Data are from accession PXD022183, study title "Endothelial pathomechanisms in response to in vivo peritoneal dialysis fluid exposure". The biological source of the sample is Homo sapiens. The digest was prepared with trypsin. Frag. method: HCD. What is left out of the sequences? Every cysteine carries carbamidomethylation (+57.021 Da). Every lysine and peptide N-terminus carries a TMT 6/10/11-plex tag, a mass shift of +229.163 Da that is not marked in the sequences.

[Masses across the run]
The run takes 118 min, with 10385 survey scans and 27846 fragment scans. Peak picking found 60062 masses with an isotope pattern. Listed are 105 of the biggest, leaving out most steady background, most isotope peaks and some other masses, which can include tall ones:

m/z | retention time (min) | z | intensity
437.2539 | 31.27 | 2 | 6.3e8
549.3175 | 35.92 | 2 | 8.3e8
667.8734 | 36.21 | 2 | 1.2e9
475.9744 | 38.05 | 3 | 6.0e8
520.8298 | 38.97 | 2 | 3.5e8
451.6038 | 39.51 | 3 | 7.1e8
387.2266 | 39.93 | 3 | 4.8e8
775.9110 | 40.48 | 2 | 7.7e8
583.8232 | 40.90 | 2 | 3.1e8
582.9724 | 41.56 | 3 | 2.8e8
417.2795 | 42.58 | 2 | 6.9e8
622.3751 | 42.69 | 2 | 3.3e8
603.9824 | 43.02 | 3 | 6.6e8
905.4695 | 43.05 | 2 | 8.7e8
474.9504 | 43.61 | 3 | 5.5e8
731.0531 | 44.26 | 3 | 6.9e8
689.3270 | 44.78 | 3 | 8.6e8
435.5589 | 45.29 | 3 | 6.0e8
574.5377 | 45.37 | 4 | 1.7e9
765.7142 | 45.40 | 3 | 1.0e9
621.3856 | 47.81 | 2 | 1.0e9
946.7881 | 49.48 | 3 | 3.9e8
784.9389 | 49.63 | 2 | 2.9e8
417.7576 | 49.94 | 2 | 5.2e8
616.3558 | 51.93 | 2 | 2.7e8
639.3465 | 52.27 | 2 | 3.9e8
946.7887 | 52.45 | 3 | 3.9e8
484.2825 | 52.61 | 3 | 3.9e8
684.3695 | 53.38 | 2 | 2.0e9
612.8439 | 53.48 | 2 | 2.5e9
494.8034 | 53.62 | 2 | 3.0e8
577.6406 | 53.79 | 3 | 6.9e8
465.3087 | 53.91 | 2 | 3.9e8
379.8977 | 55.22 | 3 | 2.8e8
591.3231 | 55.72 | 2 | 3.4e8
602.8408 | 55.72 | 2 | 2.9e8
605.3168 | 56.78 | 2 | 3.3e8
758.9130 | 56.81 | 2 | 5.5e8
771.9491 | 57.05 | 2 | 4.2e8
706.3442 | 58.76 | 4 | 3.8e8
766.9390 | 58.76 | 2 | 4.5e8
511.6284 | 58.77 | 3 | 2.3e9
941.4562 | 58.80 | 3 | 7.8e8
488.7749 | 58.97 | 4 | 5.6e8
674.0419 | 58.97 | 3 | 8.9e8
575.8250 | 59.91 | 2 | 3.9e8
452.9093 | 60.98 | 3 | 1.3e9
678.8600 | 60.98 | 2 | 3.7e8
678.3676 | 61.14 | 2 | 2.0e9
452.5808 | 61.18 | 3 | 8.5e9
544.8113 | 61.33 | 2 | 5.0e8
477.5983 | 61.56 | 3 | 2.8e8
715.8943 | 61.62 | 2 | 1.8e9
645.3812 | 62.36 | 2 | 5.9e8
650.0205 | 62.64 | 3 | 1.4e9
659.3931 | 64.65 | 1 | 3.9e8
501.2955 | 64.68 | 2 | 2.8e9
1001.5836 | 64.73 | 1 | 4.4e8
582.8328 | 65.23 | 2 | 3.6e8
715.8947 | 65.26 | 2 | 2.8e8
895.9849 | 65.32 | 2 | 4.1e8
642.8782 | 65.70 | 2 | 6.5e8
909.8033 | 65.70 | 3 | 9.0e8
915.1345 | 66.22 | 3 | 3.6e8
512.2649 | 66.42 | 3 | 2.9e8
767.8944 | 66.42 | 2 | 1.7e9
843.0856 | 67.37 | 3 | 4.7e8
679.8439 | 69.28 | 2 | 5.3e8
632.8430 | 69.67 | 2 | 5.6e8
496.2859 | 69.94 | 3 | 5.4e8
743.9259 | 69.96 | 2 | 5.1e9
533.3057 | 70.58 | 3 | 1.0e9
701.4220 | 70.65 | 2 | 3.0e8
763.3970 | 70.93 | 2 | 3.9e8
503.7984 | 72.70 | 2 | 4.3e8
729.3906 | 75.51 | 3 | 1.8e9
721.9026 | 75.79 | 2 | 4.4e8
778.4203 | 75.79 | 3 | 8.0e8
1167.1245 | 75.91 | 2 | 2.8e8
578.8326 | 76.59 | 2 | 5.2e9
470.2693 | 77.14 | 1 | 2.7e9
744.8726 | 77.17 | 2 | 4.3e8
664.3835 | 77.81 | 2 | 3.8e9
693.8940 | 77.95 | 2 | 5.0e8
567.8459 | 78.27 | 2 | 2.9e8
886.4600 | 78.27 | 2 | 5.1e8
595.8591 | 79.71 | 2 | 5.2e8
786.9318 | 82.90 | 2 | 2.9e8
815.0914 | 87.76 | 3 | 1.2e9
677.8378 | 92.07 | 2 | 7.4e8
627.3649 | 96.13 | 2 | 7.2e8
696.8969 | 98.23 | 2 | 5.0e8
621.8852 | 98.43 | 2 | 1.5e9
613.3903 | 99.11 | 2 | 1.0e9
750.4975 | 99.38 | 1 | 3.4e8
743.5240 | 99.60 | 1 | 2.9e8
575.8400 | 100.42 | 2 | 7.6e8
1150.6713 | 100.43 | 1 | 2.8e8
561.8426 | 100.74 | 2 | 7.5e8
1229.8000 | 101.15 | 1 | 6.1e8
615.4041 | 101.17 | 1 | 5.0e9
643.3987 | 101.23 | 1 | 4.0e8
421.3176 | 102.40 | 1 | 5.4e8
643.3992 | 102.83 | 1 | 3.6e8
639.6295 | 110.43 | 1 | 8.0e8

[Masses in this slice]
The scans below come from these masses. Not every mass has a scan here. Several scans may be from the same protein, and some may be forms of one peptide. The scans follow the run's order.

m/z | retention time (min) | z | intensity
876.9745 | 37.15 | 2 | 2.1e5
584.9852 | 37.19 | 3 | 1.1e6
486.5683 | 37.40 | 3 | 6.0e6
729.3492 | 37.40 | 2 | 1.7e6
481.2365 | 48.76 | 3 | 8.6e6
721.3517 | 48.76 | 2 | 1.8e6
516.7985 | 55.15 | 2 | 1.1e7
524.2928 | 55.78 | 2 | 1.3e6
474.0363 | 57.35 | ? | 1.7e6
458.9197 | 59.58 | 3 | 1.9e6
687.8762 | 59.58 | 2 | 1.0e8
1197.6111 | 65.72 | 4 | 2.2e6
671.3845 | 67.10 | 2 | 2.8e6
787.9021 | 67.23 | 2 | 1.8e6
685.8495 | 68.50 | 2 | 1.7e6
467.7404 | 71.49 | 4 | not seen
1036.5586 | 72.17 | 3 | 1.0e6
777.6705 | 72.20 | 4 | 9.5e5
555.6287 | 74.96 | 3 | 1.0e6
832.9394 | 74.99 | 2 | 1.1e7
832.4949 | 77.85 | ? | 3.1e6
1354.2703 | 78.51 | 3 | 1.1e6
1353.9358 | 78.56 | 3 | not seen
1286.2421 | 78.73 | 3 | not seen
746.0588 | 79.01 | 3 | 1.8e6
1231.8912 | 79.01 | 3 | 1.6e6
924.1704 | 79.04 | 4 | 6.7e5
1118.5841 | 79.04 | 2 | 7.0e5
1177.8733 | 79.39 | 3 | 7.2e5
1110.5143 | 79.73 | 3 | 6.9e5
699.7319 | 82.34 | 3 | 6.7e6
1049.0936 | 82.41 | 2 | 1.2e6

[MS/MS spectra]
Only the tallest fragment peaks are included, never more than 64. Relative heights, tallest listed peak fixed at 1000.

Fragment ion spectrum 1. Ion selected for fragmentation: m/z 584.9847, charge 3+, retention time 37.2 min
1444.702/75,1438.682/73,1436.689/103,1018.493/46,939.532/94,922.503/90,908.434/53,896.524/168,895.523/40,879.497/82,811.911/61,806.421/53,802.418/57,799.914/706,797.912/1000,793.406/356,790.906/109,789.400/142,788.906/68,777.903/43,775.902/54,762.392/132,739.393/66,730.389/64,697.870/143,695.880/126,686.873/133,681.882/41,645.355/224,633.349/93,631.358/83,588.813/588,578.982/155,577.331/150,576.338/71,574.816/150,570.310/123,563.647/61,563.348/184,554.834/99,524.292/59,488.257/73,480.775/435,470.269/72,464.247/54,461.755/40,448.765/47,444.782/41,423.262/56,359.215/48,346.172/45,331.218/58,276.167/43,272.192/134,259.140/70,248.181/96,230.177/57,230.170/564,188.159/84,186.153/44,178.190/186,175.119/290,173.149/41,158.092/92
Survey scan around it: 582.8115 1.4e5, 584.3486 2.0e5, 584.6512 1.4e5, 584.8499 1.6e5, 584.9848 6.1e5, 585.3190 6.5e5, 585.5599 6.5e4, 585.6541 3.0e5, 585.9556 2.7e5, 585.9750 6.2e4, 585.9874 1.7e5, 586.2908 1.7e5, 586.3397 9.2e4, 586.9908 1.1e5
Annotation: 588.813 b6^2+, 230.170 cleaved tag, 480.775 b4^2+, 793.406 y7, 175.119 y1, 645.355 b7^2+, 578.982 p-18^3+, 577.331 y5, 697.870 y10^2+, 686.873 b8-18^2+, 695.880 b8^2+, 633.349 y9^2+, 158.092 y1-17, 488.257 b2, 259.140 y2-17, 739.393 b9^2+, 730.389 b9-18^2+, 524.292 b5^2+, 331.218 a1, 423.262 b3^2+, 464.247 y4, 908.434 y8, 359.215 b1, 346.172 y3-17, 276.167 y2
Likeliest peptide: EEKDSEITSTR
ID confidence: near certain, 99%

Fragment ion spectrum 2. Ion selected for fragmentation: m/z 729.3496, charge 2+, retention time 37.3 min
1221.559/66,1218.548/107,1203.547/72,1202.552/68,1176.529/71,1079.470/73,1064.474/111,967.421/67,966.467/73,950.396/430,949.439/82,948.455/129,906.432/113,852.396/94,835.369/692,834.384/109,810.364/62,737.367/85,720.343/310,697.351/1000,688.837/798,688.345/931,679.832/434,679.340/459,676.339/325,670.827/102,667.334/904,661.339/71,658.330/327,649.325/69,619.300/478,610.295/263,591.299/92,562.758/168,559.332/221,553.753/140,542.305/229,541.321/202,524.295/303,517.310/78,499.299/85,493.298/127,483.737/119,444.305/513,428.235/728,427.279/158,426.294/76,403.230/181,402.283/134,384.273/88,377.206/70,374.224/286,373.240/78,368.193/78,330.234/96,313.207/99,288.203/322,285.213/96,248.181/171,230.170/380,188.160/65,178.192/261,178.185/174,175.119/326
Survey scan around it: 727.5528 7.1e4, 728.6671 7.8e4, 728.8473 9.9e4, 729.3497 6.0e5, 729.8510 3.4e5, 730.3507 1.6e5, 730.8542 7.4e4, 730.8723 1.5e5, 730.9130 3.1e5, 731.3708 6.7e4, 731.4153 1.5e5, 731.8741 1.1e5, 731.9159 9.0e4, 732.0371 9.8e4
Annotation: 697.351 p-64^2+, 428.235 b2-64, 835.369 b5-64, 444.305 y3, 950.396 b6-64, 230.170 cleaved tag, 175.119 y1, 288.203 y2, 720.343 p-18^2+, 542.305 y4-17, 559.332 y4, 541.321 y4-18, 427.279 y3-17, 948.455 y7-18, 483.737 y7^2+, 1064.474 y8-17, 591.299 b3-64, 949.439 y7-17, 426.294 y3-18, 966.467 y7, 377.206 b1
Likeliest peptide: M(ox)DYEDDRLR
ID confidence: near certain, 99%

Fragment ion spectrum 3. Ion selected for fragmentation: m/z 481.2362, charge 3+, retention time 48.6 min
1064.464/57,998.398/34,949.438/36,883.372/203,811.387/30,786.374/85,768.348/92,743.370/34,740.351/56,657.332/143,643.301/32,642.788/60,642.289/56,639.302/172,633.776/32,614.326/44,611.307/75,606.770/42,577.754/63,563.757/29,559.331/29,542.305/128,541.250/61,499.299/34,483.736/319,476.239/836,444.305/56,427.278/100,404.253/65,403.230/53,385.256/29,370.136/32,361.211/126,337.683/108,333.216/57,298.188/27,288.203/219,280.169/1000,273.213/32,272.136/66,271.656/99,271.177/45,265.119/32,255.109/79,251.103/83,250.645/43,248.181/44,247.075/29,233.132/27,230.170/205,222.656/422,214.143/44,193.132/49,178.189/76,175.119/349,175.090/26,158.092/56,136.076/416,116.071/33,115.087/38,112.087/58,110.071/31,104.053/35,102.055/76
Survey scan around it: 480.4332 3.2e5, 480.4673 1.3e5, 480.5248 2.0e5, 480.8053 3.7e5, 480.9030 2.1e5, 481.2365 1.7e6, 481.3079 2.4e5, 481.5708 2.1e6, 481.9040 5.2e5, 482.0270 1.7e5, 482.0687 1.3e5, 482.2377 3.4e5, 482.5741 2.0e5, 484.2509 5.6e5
Compared with scan 2, the neutral mass is about 16.00 Da lighter. Shared peaks include that scan's y1, y2, y3, y4 and y7^2+. Shifted by that mass: scan 2's b1 to 361.211.
Annotation: 280.169 y4^2+, 476.239 b2, 222.656 y3^2+, 136.076 Imm-Y, 175.119 y1, 483.736 y7^2+, 288.203 y2, 230.170 cleaved tag, 883.372 b5, 639.302 b3, 657.332 y5-17, 542.305 y4-17, 361.211 b1, 337.683 y5^2+, 427.278 y3-17, 271.656 y4-17^2+, 768.348 b4, 786.374 y6-17, 102.055 Imm-E, 611.307 a3, 272.136 int DR, 577.754 b7^2+, 541.250 y8^2+, 112.087 Imm-R-17, 1064.464 y8-17, 333.216 a1, 444.305 y3, 158.092 y1-17, 740.351 a4, 271.177 y2-17, 214.143 y3-17^2+, 949.438 y7-17, 104.053 Imm-M, 998.398 b6, 559.331 y4
Likeliest peptide: MDYEDDRLR
ID confidence: near certain, 99%

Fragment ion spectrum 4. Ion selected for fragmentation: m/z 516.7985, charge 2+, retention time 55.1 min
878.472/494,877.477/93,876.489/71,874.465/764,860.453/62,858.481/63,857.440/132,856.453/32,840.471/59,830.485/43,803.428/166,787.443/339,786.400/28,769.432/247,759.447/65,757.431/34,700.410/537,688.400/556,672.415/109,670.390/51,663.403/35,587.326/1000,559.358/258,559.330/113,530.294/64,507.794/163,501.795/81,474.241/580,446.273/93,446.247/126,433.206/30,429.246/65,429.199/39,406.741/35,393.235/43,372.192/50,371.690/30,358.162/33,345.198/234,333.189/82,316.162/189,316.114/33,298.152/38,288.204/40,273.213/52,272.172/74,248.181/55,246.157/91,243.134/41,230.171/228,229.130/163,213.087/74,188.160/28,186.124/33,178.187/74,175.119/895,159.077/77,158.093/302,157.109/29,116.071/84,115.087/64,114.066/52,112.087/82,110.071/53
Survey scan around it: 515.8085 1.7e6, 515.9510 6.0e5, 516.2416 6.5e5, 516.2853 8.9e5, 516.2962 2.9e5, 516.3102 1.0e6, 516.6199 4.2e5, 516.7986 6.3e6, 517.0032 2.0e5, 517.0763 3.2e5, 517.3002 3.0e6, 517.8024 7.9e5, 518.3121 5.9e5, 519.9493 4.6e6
Annotation: 587.326 b3, 175.119 y1, 474.241 b2, 688.400 y6, 700.410 b4, 787.443 b5, 158.093 y1-17, 559.358 y5, 769.432 b5-18, 345.198 b1, 230.171 cleaved tag, 316.162 y3-17, 229.130 y2-17, 507.794 p-18^2+, 446.247 a2, 559.330 a3, 672.415 a4, 446.273 y4, 246.157 y2, 333.189 y3, 112.087 Imm-R-17, 159.077 int SA, 759.447 a5, 429.246 y4-17, 858.481 b6, 840.471 b6-18, 670.390 y6-18, 830.485 a6, 243.134 int EL, 157.109 y1-18
Likeliest peptide: DELLSAR
ID confidence: near certain, 99%

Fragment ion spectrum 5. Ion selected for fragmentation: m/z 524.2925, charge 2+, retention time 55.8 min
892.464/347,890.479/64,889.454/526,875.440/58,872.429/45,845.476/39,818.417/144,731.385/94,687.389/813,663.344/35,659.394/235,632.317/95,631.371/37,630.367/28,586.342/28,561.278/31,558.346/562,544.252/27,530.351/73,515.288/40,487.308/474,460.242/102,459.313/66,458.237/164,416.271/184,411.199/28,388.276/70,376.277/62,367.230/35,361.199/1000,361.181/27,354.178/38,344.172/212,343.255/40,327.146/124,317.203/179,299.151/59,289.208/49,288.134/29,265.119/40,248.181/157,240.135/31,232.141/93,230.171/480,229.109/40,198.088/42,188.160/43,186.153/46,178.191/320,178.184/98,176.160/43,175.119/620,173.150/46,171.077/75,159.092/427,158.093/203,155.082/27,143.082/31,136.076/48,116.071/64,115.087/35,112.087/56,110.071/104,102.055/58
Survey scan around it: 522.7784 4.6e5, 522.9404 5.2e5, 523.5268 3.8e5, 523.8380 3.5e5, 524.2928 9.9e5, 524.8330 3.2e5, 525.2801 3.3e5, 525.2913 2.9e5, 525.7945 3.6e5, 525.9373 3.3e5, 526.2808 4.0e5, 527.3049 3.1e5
Annotation: 361.199 y2, 687.389 b5, 175.119 y1, 558.346 b4, 230.171 cleaved tag, 487.308 b3, 159.092 Imm-W, 659.394 a5, 344.172 y2-17, 158.093 y1-17, 416.271 b2, 317.203 b1, 632.317 y5, 731.385 y6, 530.351 a4, 388.276 a2, 459.313 a3, 102.055 Imm-E, 112.087 Imm-R-17, 289.208 a1, 515.288 p-18^2+, 115.087 int AA-28, 561.278 y4, 143.082 int AA, 544.252 y4-17
Likeliest peptide: SVAAEWR
ID confidence: near certain, 99%

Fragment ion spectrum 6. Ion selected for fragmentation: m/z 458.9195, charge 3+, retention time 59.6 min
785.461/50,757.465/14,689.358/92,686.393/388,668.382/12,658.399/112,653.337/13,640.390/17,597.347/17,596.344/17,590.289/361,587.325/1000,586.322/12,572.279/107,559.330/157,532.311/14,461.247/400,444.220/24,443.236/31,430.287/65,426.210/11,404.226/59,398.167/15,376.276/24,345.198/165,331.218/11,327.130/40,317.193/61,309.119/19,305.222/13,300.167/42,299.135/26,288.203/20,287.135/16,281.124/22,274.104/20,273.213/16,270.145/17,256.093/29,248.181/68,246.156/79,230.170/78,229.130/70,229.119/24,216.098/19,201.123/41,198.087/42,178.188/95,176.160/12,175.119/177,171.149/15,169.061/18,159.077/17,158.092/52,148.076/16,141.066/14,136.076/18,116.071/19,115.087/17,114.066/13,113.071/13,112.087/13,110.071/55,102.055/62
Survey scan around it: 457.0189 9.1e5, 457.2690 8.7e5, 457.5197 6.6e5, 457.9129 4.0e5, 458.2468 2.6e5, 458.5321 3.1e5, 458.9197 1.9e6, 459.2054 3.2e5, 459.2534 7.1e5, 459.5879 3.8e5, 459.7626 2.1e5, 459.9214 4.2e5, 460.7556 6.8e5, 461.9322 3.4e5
Annotation: 587.325 b3, 461.247 y5, 686.393 b4, 590.289 y6, 175.119 y1, 345.198 b1, 559.330 a3, 658.399 a4, 572.279 y6-18, 689.358 y7, 246.156 y2, 230.170 cleaved tag, 229.130 y2-17, 430.287 a2, 102.055 Imm-E, 317.193 y3, 404.226 y4, 158.092 y1-17, 785.461 b5, 198.087 int GSA-18, 300.167 y3-17, 201.123 int EV-28, 443.236 y5-18, 256.093 int EGS-18, 444.220 y5-17, 229.119 int EV, 274.104 int EGS, 216.098 int GSA, 159.077 int SA, 287.135 y6-17^2+, 141.066 int SA-18, 757.465 a5, 112.087 Imm-R-17, 668.382 b4-18
Likeliest peptide: DLEVVEGSAAR
ID confidence: near certain, 99%

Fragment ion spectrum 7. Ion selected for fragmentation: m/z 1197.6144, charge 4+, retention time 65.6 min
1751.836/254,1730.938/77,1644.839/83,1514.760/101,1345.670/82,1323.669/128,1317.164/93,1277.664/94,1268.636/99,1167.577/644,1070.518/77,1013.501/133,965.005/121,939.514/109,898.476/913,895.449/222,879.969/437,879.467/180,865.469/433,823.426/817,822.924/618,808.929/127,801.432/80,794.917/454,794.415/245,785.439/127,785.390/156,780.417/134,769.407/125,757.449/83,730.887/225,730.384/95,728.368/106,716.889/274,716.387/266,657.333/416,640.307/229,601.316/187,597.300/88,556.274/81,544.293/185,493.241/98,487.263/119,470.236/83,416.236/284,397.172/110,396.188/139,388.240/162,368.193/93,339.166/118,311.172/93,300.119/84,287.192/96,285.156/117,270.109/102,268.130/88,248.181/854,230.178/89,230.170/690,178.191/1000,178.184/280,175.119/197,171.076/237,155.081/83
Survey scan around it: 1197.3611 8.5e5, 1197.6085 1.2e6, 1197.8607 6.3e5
Annotation: none
Likeliest peptide: not identified

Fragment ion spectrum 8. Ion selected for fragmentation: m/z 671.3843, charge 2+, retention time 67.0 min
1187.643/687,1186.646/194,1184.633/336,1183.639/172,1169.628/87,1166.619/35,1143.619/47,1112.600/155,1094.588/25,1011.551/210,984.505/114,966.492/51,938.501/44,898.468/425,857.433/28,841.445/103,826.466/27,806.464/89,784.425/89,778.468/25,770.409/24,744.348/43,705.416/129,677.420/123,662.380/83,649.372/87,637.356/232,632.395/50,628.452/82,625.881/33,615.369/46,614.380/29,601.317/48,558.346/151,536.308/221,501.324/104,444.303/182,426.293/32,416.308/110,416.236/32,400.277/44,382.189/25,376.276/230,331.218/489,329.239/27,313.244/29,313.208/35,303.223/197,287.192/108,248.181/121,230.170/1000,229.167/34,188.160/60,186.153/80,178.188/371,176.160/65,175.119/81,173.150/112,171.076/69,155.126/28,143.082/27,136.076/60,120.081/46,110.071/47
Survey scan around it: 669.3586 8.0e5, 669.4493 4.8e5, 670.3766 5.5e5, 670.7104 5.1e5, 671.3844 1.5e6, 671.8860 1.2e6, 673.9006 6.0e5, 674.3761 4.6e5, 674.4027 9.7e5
Annotation: 230.170 cleaved tag, 637.356 y3, 376.276 y1, 536.308 y2, 558.346 b4, 705.416 b5, 677.420 a5, 287.192 b1, 784.425 y4, 806.464 b6, 662.380 p-18^2+, 966.492 b7, 120.081 Imm-F, 938.501 a7, 778.468 a6
Likeliest peptide: GTAVFTCK
ID confidence: very likely, 95%

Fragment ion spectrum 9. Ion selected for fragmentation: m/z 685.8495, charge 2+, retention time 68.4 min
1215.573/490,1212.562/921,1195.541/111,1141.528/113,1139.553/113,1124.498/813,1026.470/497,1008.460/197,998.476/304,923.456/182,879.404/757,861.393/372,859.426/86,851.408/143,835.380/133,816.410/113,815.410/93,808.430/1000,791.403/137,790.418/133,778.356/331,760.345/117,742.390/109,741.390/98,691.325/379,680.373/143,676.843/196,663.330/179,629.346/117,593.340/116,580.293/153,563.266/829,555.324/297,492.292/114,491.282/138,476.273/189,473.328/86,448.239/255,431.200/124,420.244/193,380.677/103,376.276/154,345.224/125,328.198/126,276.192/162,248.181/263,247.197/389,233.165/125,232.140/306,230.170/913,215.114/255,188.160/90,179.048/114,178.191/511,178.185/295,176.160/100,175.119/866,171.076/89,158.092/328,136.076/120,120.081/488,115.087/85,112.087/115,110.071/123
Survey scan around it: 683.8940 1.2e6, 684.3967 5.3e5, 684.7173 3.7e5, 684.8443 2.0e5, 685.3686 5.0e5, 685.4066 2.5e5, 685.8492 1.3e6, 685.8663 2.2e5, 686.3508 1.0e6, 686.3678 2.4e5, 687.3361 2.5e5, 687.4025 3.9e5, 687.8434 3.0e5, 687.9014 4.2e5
Annotation: 808.430 y7, 230.170 cleaved tag, 175.119 y1, 563.266 b2, 879.404 b5, 1026.470 b6, 120.081 Imm-F, 691.325 b3, 861.393 b5-18, 778.356 b4, 158.092 y1-17, 232.140 y2, 998.476 a6, 215.114 y2-17, 448.239 b1, 1008.460 b6-18, 676.843 p-18^2+, 420.244 a1, 923.456 y8, 663.330 a3, 851.408 a5, 680.373 y6, 791.403 y7-17, 790.418 y7-18, 328.198 y3-17, 345.224 y3, 760.345 b4-18, 593.340 y5, 112.087 Imm-R-17, 492.292 y4, 1139.553 b7
Likeliest peptide: W(diox)DQSTFIGR
ID confidence: toss-up, 45%
Alternatives: W(diox)DQSTFLGR (toss-up, 45%)
Mass alone cannot separate the I and L versions.

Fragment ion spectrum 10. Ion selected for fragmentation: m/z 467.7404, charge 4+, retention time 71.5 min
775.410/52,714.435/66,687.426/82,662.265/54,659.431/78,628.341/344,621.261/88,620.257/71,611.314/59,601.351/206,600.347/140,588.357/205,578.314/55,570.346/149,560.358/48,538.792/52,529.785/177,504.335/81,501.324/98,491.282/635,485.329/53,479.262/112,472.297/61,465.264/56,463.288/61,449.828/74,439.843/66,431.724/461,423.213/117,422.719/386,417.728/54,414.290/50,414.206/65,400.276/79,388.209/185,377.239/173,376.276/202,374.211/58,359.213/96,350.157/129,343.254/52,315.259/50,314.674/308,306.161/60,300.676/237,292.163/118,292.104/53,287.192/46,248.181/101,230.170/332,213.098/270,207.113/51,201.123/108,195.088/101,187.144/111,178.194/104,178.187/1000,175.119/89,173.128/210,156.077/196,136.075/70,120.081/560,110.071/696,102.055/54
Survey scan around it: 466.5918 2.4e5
Annotation: 110.071 Imm-H, 491.282 b2, 120.081 Imm-F, 431.724 b5^2+, 422.719 b5-18^2+, 628.341 b3, 230.170 cleaved tag, 314.674 b3^2+, 213.098 y2, 173.128 int SL-28, 156.077 y1, 388.209 b4^2+, 529.785 b7-18^2+, 377.239 b1, 600.347 a3, 350.157 y3, 423.213 b5-17^2+, 479.262 b6-18^2+, 201.123 int SL, 195.088 y2-18, 414.206 y11^3+, 463.288 a2, 306.161 b3-17^2+, 611.314 b3-17, 662.265 y6-17, 775.410 b4, 538.792 b7^2+
Likeliest peptide: FNHFSLTLNTNHGH
ID confidence: near certain, 99%

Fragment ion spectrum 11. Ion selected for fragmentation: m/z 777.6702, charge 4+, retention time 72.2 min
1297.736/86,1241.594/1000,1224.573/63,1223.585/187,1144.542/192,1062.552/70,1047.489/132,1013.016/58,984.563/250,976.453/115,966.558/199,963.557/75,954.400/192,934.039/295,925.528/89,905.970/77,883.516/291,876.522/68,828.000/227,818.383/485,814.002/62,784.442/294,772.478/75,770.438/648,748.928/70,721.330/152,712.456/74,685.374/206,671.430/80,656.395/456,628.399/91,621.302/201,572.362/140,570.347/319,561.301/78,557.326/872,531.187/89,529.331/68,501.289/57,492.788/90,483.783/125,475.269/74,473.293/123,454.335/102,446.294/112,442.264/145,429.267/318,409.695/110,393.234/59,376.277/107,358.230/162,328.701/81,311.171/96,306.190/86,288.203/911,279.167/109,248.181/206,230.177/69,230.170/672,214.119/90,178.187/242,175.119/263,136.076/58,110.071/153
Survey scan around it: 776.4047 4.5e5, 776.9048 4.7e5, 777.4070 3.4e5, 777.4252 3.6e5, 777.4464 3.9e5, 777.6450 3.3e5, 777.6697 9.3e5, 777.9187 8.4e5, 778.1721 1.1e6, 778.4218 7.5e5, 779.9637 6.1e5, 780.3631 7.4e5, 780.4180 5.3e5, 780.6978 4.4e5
Annotation: 1241.594 y12, 288.203 y2, 557.326 b3, 230.170 cleaved tag, 770.438 b5, 818.383 y7, 656.395 b4, 570.347 int DKP, 429.267 b2, 934.039 b13^2+, 883.516 b6, 175.119 y1, 984.563 b7, 828.000 b11^2+, 685.374 int DKPD, 621.302 y12^2+, 966.558 b7-18, 1144.542 y11, 1223.585 y12-18, 358.230 b1, 721.330 y6, 572.362 int VDK, 1047.489 y10, 473.293 int DK, 976.453 y9, 409.695 y7^2+, 628.399 a4, 214.119 int VN, 925.528 b13-17^2+, 531.187 int PCASD, 1297.736 b10, 671.430 int VVDK, 561.301 y5, 905.970 y15^2+, 1062.552 y18^2+, 529.331 a3, 876.522 b12^2+, 1224.573 y12-17, 1013.016 y17^2+
Likeliest peptide: QAQVNLTVVDKPDPPAGTPCASDIR
ID confidence: near certain, 99%

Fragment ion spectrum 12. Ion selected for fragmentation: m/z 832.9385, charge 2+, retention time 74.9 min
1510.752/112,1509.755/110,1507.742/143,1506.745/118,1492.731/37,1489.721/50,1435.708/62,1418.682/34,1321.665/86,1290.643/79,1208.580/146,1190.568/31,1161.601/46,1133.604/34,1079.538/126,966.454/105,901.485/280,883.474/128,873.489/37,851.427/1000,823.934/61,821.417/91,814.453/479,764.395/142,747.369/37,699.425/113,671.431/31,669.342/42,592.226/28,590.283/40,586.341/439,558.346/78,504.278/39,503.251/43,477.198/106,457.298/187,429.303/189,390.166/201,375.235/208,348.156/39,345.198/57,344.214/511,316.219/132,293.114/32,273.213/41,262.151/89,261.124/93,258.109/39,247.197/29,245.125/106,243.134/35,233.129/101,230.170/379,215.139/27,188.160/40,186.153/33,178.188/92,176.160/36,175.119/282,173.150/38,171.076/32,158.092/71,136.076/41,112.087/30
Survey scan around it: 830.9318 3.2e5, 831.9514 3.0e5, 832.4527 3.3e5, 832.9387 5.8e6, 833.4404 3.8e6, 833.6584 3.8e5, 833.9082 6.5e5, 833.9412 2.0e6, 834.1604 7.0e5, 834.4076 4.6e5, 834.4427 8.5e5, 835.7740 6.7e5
Annotation: 851.427 y7, 344.214 b1, 814.453 b5, 586.341 b3, 230.170 cleaved tag, 175.119 y1, 901.485 b6, 375.235 y3, 390.166 int PYE, 429.303 a2, 457.298 b2, 1208.580 y10, 764.395 y6, 316.219 a1, 883.474 b6-18, 1079.538 y9, 699.425 b4, 477.198 int SPYE, 245.125 y2-17, 966.454 y8, 233.129 int PY-28, 261.124 int PY, 262.151 y2, 1321.665 y11, 1290.643 b9, 558.346 a3, 158.092 y1-17, 823.934 p-18^2+, 1161.601 b8, 503.251 int PYEI, 136.076 Imm-Y, 590.283 int PYEIS, 504.278 y4, 348.156 int SPY, 873.489 a6, 747.369 y6-17, 243.134 int IE, 1133.604 a8, 293.114 int YE, 671.431 a4, 1190.568 y10-18, 112.087 Imm-R-17, 215.139 int IE-28
Likeliest peptide: NIEIDSPYEISR
ID confidence: near certain, 99%

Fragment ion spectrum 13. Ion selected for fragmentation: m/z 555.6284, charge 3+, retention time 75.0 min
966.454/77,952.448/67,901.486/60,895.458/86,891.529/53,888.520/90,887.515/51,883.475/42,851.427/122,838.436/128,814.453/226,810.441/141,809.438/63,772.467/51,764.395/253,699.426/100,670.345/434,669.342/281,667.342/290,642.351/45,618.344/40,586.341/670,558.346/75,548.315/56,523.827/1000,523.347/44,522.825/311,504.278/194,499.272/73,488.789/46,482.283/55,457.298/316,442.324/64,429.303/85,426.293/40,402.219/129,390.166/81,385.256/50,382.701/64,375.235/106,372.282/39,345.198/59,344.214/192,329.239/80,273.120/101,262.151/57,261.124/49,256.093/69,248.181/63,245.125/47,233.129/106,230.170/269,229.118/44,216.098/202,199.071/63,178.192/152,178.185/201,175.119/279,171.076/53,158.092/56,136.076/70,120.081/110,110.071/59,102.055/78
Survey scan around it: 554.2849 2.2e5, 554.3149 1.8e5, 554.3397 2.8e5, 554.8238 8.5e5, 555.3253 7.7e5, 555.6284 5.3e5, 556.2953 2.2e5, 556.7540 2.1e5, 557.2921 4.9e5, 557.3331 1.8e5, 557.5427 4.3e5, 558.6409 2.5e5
Same neutral mass as scan 12, at another charge and at about the same time. The peaks in common include scan 12's b6, y1, y2, y3, y4, y6, y7 and y8.
Annotation: 586.341 b3, 457.298 b2, 667.342 y5, 175.119 y1, 230.170 cleaved tag, 764.395 y6, 814.453 b5, 504.278 y4, 344.214 b1, 851.427 y7, 375.235 y3, 699.426 b4, 429.303 a2, 390.166 int PYE, 102.055 Imm-E, 966.454 y8, 558.346 a3, 136.076 Imm-Y, 382.701 y6^2+, 901.486 b6, 262.151 y2, 158.092 y1-17, 245.125 y2-17, 883.475 b6-18
Likeliest peptide: NIEIDSPYEISR
ID confidence: near certain, 99%

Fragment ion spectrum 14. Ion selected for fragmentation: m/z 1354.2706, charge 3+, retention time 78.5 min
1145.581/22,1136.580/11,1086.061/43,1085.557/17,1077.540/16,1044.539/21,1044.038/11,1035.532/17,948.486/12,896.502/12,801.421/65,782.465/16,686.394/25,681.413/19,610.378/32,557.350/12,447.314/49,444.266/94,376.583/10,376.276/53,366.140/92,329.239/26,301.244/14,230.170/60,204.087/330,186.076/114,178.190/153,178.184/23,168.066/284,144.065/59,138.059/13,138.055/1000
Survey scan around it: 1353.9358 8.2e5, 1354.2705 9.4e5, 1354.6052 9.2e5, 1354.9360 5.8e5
Annotation: 138.055 HexNAc fragment oxonium, 204.087 HexNAc oxonium, 168.066 HexNAc-2H2O oxonium, 186.076 HexNAc-H2O oxonium, 444.266 b2, 366.140 HexHexNAc oxonium, 801.421 b5, 230.170 cleaved tag, 144.065 HexNAc fragment oxonium, 376.276 y1, 447.314 y2, 610.378 y3, 329.239 b1, 686.394 b4, 1145.581 Y1^2+, 1044.539 Y0^2+ isotope, 681.413 y4, 782.465 y5, 1077.540 b7, 301.244 a1, 896.502 y6, 948.486 b6, 557.350 b3, 1044.038 Y0^2+
Likeliest peptide: VDLEDFENNTAYAK with an N-glycan of about 1972 Da, composition not settled, taking the precursor as the M+2 isotope peak
ID confidence: very likely, 90%

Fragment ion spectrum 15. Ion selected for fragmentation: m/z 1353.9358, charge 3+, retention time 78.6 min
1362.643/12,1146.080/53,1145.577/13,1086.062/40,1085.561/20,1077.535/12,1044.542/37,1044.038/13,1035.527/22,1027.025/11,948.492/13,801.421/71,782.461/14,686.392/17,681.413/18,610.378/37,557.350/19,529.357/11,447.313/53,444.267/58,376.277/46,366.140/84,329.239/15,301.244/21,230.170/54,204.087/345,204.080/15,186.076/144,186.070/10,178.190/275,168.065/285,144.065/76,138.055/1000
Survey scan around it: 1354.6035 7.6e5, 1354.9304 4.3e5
Annotation: 138.055 HexNAc fragment oxonium, 204.087 HexNAc oxonium, 168.065 HexNAc-2H2O oxonium, 186.076 HexNAc-H2O oxonium, 366.140 HexHexNAc oxonium, 144.065 HexNAc fragment oxonium, 801.421 b5, 444.267 b2, 230.170 cleaved tag, 447.313 y2, 376.277 y1, 610.378 y3, 301.244 a1, 557.350 b3, 681.413 y4, 686.392 b4, 329.239 b1, 782.461 y5, 1145.577 Y1^2+, 1044.038 Y0^2+, 948.492 b6, 1077.535 b7, 529.357 a3
Likeliest peptide: VDLEDFENNTAYAK with an N-glycan of about 1972 Da, composition not settled, taking the precursor as the M+1 isotope peak
ID confidence: very likely, 90%

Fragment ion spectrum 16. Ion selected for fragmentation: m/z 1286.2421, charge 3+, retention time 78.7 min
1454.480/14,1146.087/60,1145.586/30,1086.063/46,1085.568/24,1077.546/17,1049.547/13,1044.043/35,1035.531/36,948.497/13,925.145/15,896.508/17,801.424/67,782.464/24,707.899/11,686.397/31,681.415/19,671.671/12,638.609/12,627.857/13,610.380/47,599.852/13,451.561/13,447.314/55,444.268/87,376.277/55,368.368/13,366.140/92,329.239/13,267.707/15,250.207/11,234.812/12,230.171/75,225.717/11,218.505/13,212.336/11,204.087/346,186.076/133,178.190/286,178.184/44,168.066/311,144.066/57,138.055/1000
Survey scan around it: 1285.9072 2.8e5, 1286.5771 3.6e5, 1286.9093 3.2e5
Annotation: 138.055 HexNAc fragment oxonium, 204.087 HexNAc oxonium, 168.066 HexNAc-2H2O oxonium, 186.076 HexNAc-H2O oxonium, 366.140 HexHexNAc oxonium, 444.268 b2, 230.171 cleaved tag, 801.424 b5, 1146.087 Y1^2+ isotope, 144.066 HexNAc fragment oxonium, 376.277 y1, 447.314 y2, 610.380 y3, 1044.043 Y0^2+, 686.397 b4, 1145.586 Y1^2+, 782.464 y5, 681.415 y4, 896.508 y6, 1077.546 b7, 329.239 b1, 1049.547 a7, 948.497 b6
Likeliest peptide: VDLEDFENNTAYAK, glycosylated (about 1769 Da of glycan, composition uncertain), taking the precursor as the M+1 isotope peak
ID confidence: very likely, 90%

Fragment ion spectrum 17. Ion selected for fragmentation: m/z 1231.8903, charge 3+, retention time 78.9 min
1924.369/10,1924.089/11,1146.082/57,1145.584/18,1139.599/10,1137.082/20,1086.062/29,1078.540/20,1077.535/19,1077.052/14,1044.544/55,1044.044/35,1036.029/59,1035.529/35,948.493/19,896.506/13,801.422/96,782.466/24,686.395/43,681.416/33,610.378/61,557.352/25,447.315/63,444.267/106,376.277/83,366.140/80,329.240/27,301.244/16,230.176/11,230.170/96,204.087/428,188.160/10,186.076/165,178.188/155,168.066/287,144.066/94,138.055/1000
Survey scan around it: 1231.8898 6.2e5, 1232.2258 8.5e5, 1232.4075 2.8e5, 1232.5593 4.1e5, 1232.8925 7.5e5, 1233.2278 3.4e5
Annotation: 138.055 HexNAc fragment oxonium, 204.087 HexNAc oxonium, 168.066 HexNAc-2H2O oxonium, 186.076 HexNAc-H2O oxonium, 444.267 b2, 801.422 b5, 230.170 cleaved tag, 144.066 HexNAc fragment oxonium, 376.277 y1, 366.140 HexHexNAc oxonium, 447.315 y2, 610.378 y3, 1044.544 Y0^2+ isotope, 686.395 b4, 1044.044 Y0^2+, 681.416 y4, 329.240 b1, 557.352 b3, 782.466 y5, 1078.540 b7 isotope, 1077.535 b7, 948.493 b6, 1145.584 Y1^2+, 301.244 a1, 896.506 y6, 1139.599 y8
Likeliest peptide: VDLEDFENNTAYAK carrying about 1607 Da of N-glycan of unsettled composition
ID confidence: very likely, 90%

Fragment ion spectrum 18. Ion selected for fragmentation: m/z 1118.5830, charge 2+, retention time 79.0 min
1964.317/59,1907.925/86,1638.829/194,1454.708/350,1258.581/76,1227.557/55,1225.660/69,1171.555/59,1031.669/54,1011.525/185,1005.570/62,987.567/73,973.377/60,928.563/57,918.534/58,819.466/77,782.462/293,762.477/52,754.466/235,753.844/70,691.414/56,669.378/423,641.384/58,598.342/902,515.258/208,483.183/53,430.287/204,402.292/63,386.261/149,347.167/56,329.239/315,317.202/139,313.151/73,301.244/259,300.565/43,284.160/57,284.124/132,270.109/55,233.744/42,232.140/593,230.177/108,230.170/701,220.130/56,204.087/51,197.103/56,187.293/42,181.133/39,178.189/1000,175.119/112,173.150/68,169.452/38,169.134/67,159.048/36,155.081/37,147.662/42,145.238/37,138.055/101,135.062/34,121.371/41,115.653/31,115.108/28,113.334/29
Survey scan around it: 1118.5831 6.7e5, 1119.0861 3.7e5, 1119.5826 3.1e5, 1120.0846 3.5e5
Annotation: 598.342 b4, 230.170 cleaved tag, 232.140 y2, 669.378 b5, 1454.708 y14, 329.239 b1, 782.462 b6, 301.244 a1, 754.466 a6, 515.258 y5, 1638.829 y16, 1011.525 y10, 386.261 b2, 284.124 int PDA, 175.119 y1, 1907.925 y19, 1258.581 y12, 313.151 int NTP, 1171.555 y11, 641.384 a5, 284.160 int PVS, 347.167 y3, 270.109 int GPD, 155.081 int GP
Likeliest peptide: VGPDALPVSCPALNTPADGR
ID confidence: near certain, 99%

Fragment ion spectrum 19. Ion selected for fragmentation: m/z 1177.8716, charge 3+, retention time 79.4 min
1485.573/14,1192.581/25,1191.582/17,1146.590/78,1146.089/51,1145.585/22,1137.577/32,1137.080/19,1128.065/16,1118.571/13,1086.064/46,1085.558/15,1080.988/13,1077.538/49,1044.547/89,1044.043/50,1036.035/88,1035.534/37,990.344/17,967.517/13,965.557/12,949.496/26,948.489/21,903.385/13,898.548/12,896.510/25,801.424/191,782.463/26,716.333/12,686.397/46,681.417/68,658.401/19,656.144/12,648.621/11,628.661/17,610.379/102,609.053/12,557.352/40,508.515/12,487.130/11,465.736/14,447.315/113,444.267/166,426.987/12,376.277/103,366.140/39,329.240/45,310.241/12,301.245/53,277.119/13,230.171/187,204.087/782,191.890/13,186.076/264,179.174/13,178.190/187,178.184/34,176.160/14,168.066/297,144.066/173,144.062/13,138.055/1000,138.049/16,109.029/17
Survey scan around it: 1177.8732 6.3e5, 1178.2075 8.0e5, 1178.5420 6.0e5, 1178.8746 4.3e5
Annotation: 138.055 HexNAc fragment oxonium, 204.087 HexNAc oxonium, 168.066 HexNAc-2H2O oxonium, 186.076 HexNAc-H2O oxonium, 801.424 b5, 230.171 cleaved tag, 144.066 HexNAc fragment oxonium, 444.267 b2, 447.315 y2, 376.277 y1, 610.379 y3, 1044.547 Y0^2+ isotope, 1146.590 Y1^2+ 2nd isotope, 681.417 y4, 301.245 a1, 1146.089 Y1^2+ isotope, 1044.043 Y0^2+, 1077.538 b7, 686.397 b4, 329.240 b1, 557.352 b3, 366.140 HexHexNAc oxonium, 949.496 b6 isotope, 782.463 y5, 896.510 y6, 1145.585 Y1^2+, 948.489 b6, 658.401 a4, 1191.582 b8, 277.119 int FE
Likeliest peptide: VDLEDFENNTAYAK with an N-glycan of about 1445 Da, composition not settled
ID confidence: very likely, 90%

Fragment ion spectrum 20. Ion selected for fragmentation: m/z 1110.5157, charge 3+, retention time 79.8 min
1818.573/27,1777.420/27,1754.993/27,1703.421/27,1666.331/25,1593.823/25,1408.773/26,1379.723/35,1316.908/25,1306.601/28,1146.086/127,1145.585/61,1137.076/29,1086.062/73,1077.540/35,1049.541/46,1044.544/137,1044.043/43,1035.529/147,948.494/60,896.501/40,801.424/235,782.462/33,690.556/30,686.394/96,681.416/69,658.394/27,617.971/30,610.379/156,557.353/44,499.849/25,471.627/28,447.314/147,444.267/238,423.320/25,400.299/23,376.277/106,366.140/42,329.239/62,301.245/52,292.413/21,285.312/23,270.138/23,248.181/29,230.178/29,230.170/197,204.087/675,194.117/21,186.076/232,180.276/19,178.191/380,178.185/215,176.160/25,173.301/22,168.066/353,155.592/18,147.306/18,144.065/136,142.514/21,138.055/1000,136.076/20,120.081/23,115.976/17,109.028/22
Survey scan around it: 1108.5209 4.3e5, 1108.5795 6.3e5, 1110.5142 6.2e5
Annotation: 138.055 HexNAc fragment oxonium, 204.087 HexNAc oxonium, 168.066 HexNAc-2H2O oxonium, 444.267 b2, 801.424 b5, 186.076 HexNAc-H2O oxonium, 230.170 cleaved tag, 610.379 y3, 447.314 y2, 144.065 HexNAc fragment oxonium, 1146.086 Y1^2+ isotope, 376.277 y1, 686.394 b4, 681.416 y4, 329.239 b1, 1145.585 Y1^2+, 948.494 b6, 301.245 a1, 1049.541 a7, 557.353 b3, 1044.043 Y0^2+, 366.140 HexHexNAc oxonium, 896.501 y6, 1077.540 b7, 782.462 y5, 120.081 Imm-F, 136.076 Imm-Y
Likeliest peptide: VDLEDFENNTAYAK with an N-glycan of about 1241 Da, composition not settled, taking the precursor as the M+1 isotope peak
ID confidence: very likely, 90%

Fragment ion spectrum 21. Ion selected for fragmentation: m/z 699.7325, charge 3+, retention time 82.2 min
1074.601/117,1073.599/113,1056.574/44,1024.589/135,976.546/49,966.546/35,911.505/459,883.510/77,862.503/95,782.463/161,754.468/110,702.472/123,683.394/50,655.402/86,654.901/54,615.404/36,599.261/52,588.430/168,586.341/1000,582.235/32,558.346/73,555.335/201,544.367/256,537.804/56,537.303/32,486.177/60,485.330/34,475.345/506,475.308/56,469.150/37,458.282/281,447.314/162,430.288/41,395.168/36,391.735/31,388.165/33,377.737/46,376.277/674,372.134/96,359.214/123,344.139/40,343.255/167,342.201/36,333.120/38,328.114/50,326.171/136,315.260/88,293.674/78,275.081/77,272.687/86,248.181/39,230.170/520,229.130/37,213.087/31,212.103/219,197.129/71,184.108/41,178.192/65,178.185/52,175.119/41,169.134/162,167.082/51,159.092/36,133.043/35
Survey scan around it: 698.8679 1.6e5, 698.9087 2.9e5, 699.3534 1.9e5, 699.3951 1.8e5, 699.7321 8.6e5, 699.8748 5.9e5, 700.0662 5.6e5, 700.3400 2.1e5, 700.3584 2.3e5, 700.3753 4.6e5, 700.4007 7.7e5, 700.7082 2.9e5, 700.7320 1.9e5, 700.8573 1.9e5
Annotation: 586.341 b3, 376.277 y1, 230.170 cleaved tag, 475.345 y2, 911.505 b6, 458.282 b2, 212.103 int PN, 588.430 y3, 169.134 int PV-28, 782.463 b5, 326.171 int PVE, 1024.589 b7, 359.214 b1, 702.472 y4, 1074.601 y7 isotope, 1073.599 y7, 754.468 a5, 372.134 int PNC, 862.503 y5, 655.402 a4, 883.510 a6, 275.081 int NC, 558.346 a3, 197.129 int PV, 486.177 int PNCN, 599.261 int PNCNL, 683.394 b4, 976.546 y6, 1056.574 y7-17, 430.288 a2, 184.108 int PN-28, 342.201 int VEL, 133.043 Imm-C(cam), 388.165 int CNL, 537.303 y7^2+
Likeliest peptide: EVQPVELPNCNLVK
ID confidence: near certain, 99%

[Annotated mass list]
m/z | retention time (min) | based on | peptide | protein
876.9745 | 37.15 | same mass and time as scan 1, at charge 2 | EEKDSEITSTR | SLMAP
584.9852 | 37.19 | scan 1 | EEKDSEITSTR | SLMAP
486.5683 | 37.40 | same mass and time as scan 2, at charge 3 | M(ox)DYEDDRLR | MATR3
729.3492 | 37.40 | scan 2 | M(ox)DYEDDRLR | MATR3
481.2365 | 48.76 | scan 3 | MDYEDDRLR | MATR3
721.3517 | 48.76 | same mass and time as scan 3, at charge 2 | MDYEDDRLR | MATR3
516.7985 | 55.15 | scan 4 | DELLSAR | SLMAP
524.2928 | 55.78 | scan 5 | SVAAEWR | OGDHL
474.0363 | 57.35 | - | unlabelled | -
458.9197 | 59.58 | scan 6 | DLEVVEGSAAR | MYLK
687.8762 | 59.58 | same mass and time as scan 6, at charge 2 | DLEVVEGSAAR | MYLK
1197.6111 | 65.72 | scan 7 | unlabelled | -
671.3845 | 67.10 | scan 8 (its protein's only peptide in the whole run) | GTAVFTCK | OBSCN (rests on one peptide)
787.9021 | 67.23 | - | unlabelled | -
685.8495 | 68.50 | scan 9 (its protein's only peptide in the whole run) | W(diox)DQSTFIGR (I or L uncertain) | SFXN1 (or a close relative) (rests on one peptide)
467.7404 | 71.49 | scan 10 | FNHFSLTLNTNHGH | GPI
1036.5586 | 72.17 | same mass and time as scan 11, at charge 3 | QAQVNLTVVDKPDPPAGTPCASDIR | MYLK
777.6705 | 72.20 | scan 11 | QAQVNLTVVDKPDPPAGTPCASDIR | MYLK
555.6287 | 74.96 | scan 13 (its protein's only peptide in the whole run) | NIEIDSPYEISR | RPN1 (rests on one peptide)
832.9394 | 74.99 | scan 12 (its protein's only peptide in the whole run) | NIEIDSPYEISR | RPN1 (rests on one peptide)
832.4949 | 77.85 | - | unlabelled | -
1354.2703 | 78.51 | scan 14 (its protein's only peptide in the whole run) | VDLEDFENNTAYAK plus an N-glycan near 1972 Da; its composition is open, taking the precursor as the M+2 isotope peak | MFAP4 (rests on one peptide)
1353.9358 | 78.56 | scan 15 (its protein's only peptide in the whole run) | VDLEDFENNTAYAK plus an N-glycan near 1972 Da; its composition is open, taking the precursor as the M+1 isotope peak | MFAP4 (rests on one peptide)
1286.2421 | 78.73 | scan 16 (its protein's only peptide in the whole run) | VDLEDFENNTAYAK, glycosylated (about 1769 Da of glycan, composition uncertain), taking the precursor as the M+1 isotope peak | MFAP4 (rests on one peptide)
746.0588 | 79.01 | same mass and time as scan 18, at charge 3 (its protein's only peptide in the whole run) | VGPDALPVSCPALNTPADGR | FBLN7 (rests on one peptide)
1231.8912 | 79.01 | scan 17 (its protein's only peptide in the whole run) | VDLEDFENNTAYAK plus an N-glycan near 1607 Da; its composition is open | MFAP4 (rests on one peptide)
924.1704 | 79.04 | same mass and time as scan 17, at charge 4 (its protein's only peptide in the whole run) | VDLEDFENNTAYAK carrying about 1607 Da of N-glycan of unsettled composition | MFAP4 (rests on one peptide)
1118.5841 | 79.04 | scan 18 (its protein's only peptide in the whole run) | VGPDALPVSCPALNTPADGR | FBLN7 (rests on one peptide)
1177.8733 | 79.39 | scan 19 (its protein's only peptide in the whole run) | VDLEDFENNTAYAK, glycosylated (about 1445 Da of glycan, composition uncertain) | MFAP4 (rests on one peptide)
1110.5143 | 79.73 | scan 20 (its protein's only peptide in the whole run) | VDLEDFENNTAYAK plus an N-glycan near 1241 Da; its composition is open, taking the precursor as the M+1 isotope peak | MFAP4 (rests on one peptide)
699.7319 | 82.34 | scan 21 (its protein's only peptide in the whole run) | EVQPVELPNCNLVK | PON1 (rests on one peptide)
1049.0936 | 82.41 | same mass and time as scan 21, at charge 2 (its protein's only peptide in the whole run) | EVQPVELPNCNLVK | PON1 (rests on one peptide)

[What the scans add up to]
- Scans 1 and 4: 2 peptides of Sarcolemmal membrane-associated protein (SLMAP, Q14BN4). These scans cover residues 564-581 of its 828 residues.
- Scans 6 and 11: 2 peptides of Myosin light chain kinase, smooth muscle (MYLK, Q15746). These scans cover residues 1320-1344 and 1817-1827 of its 1914 residues.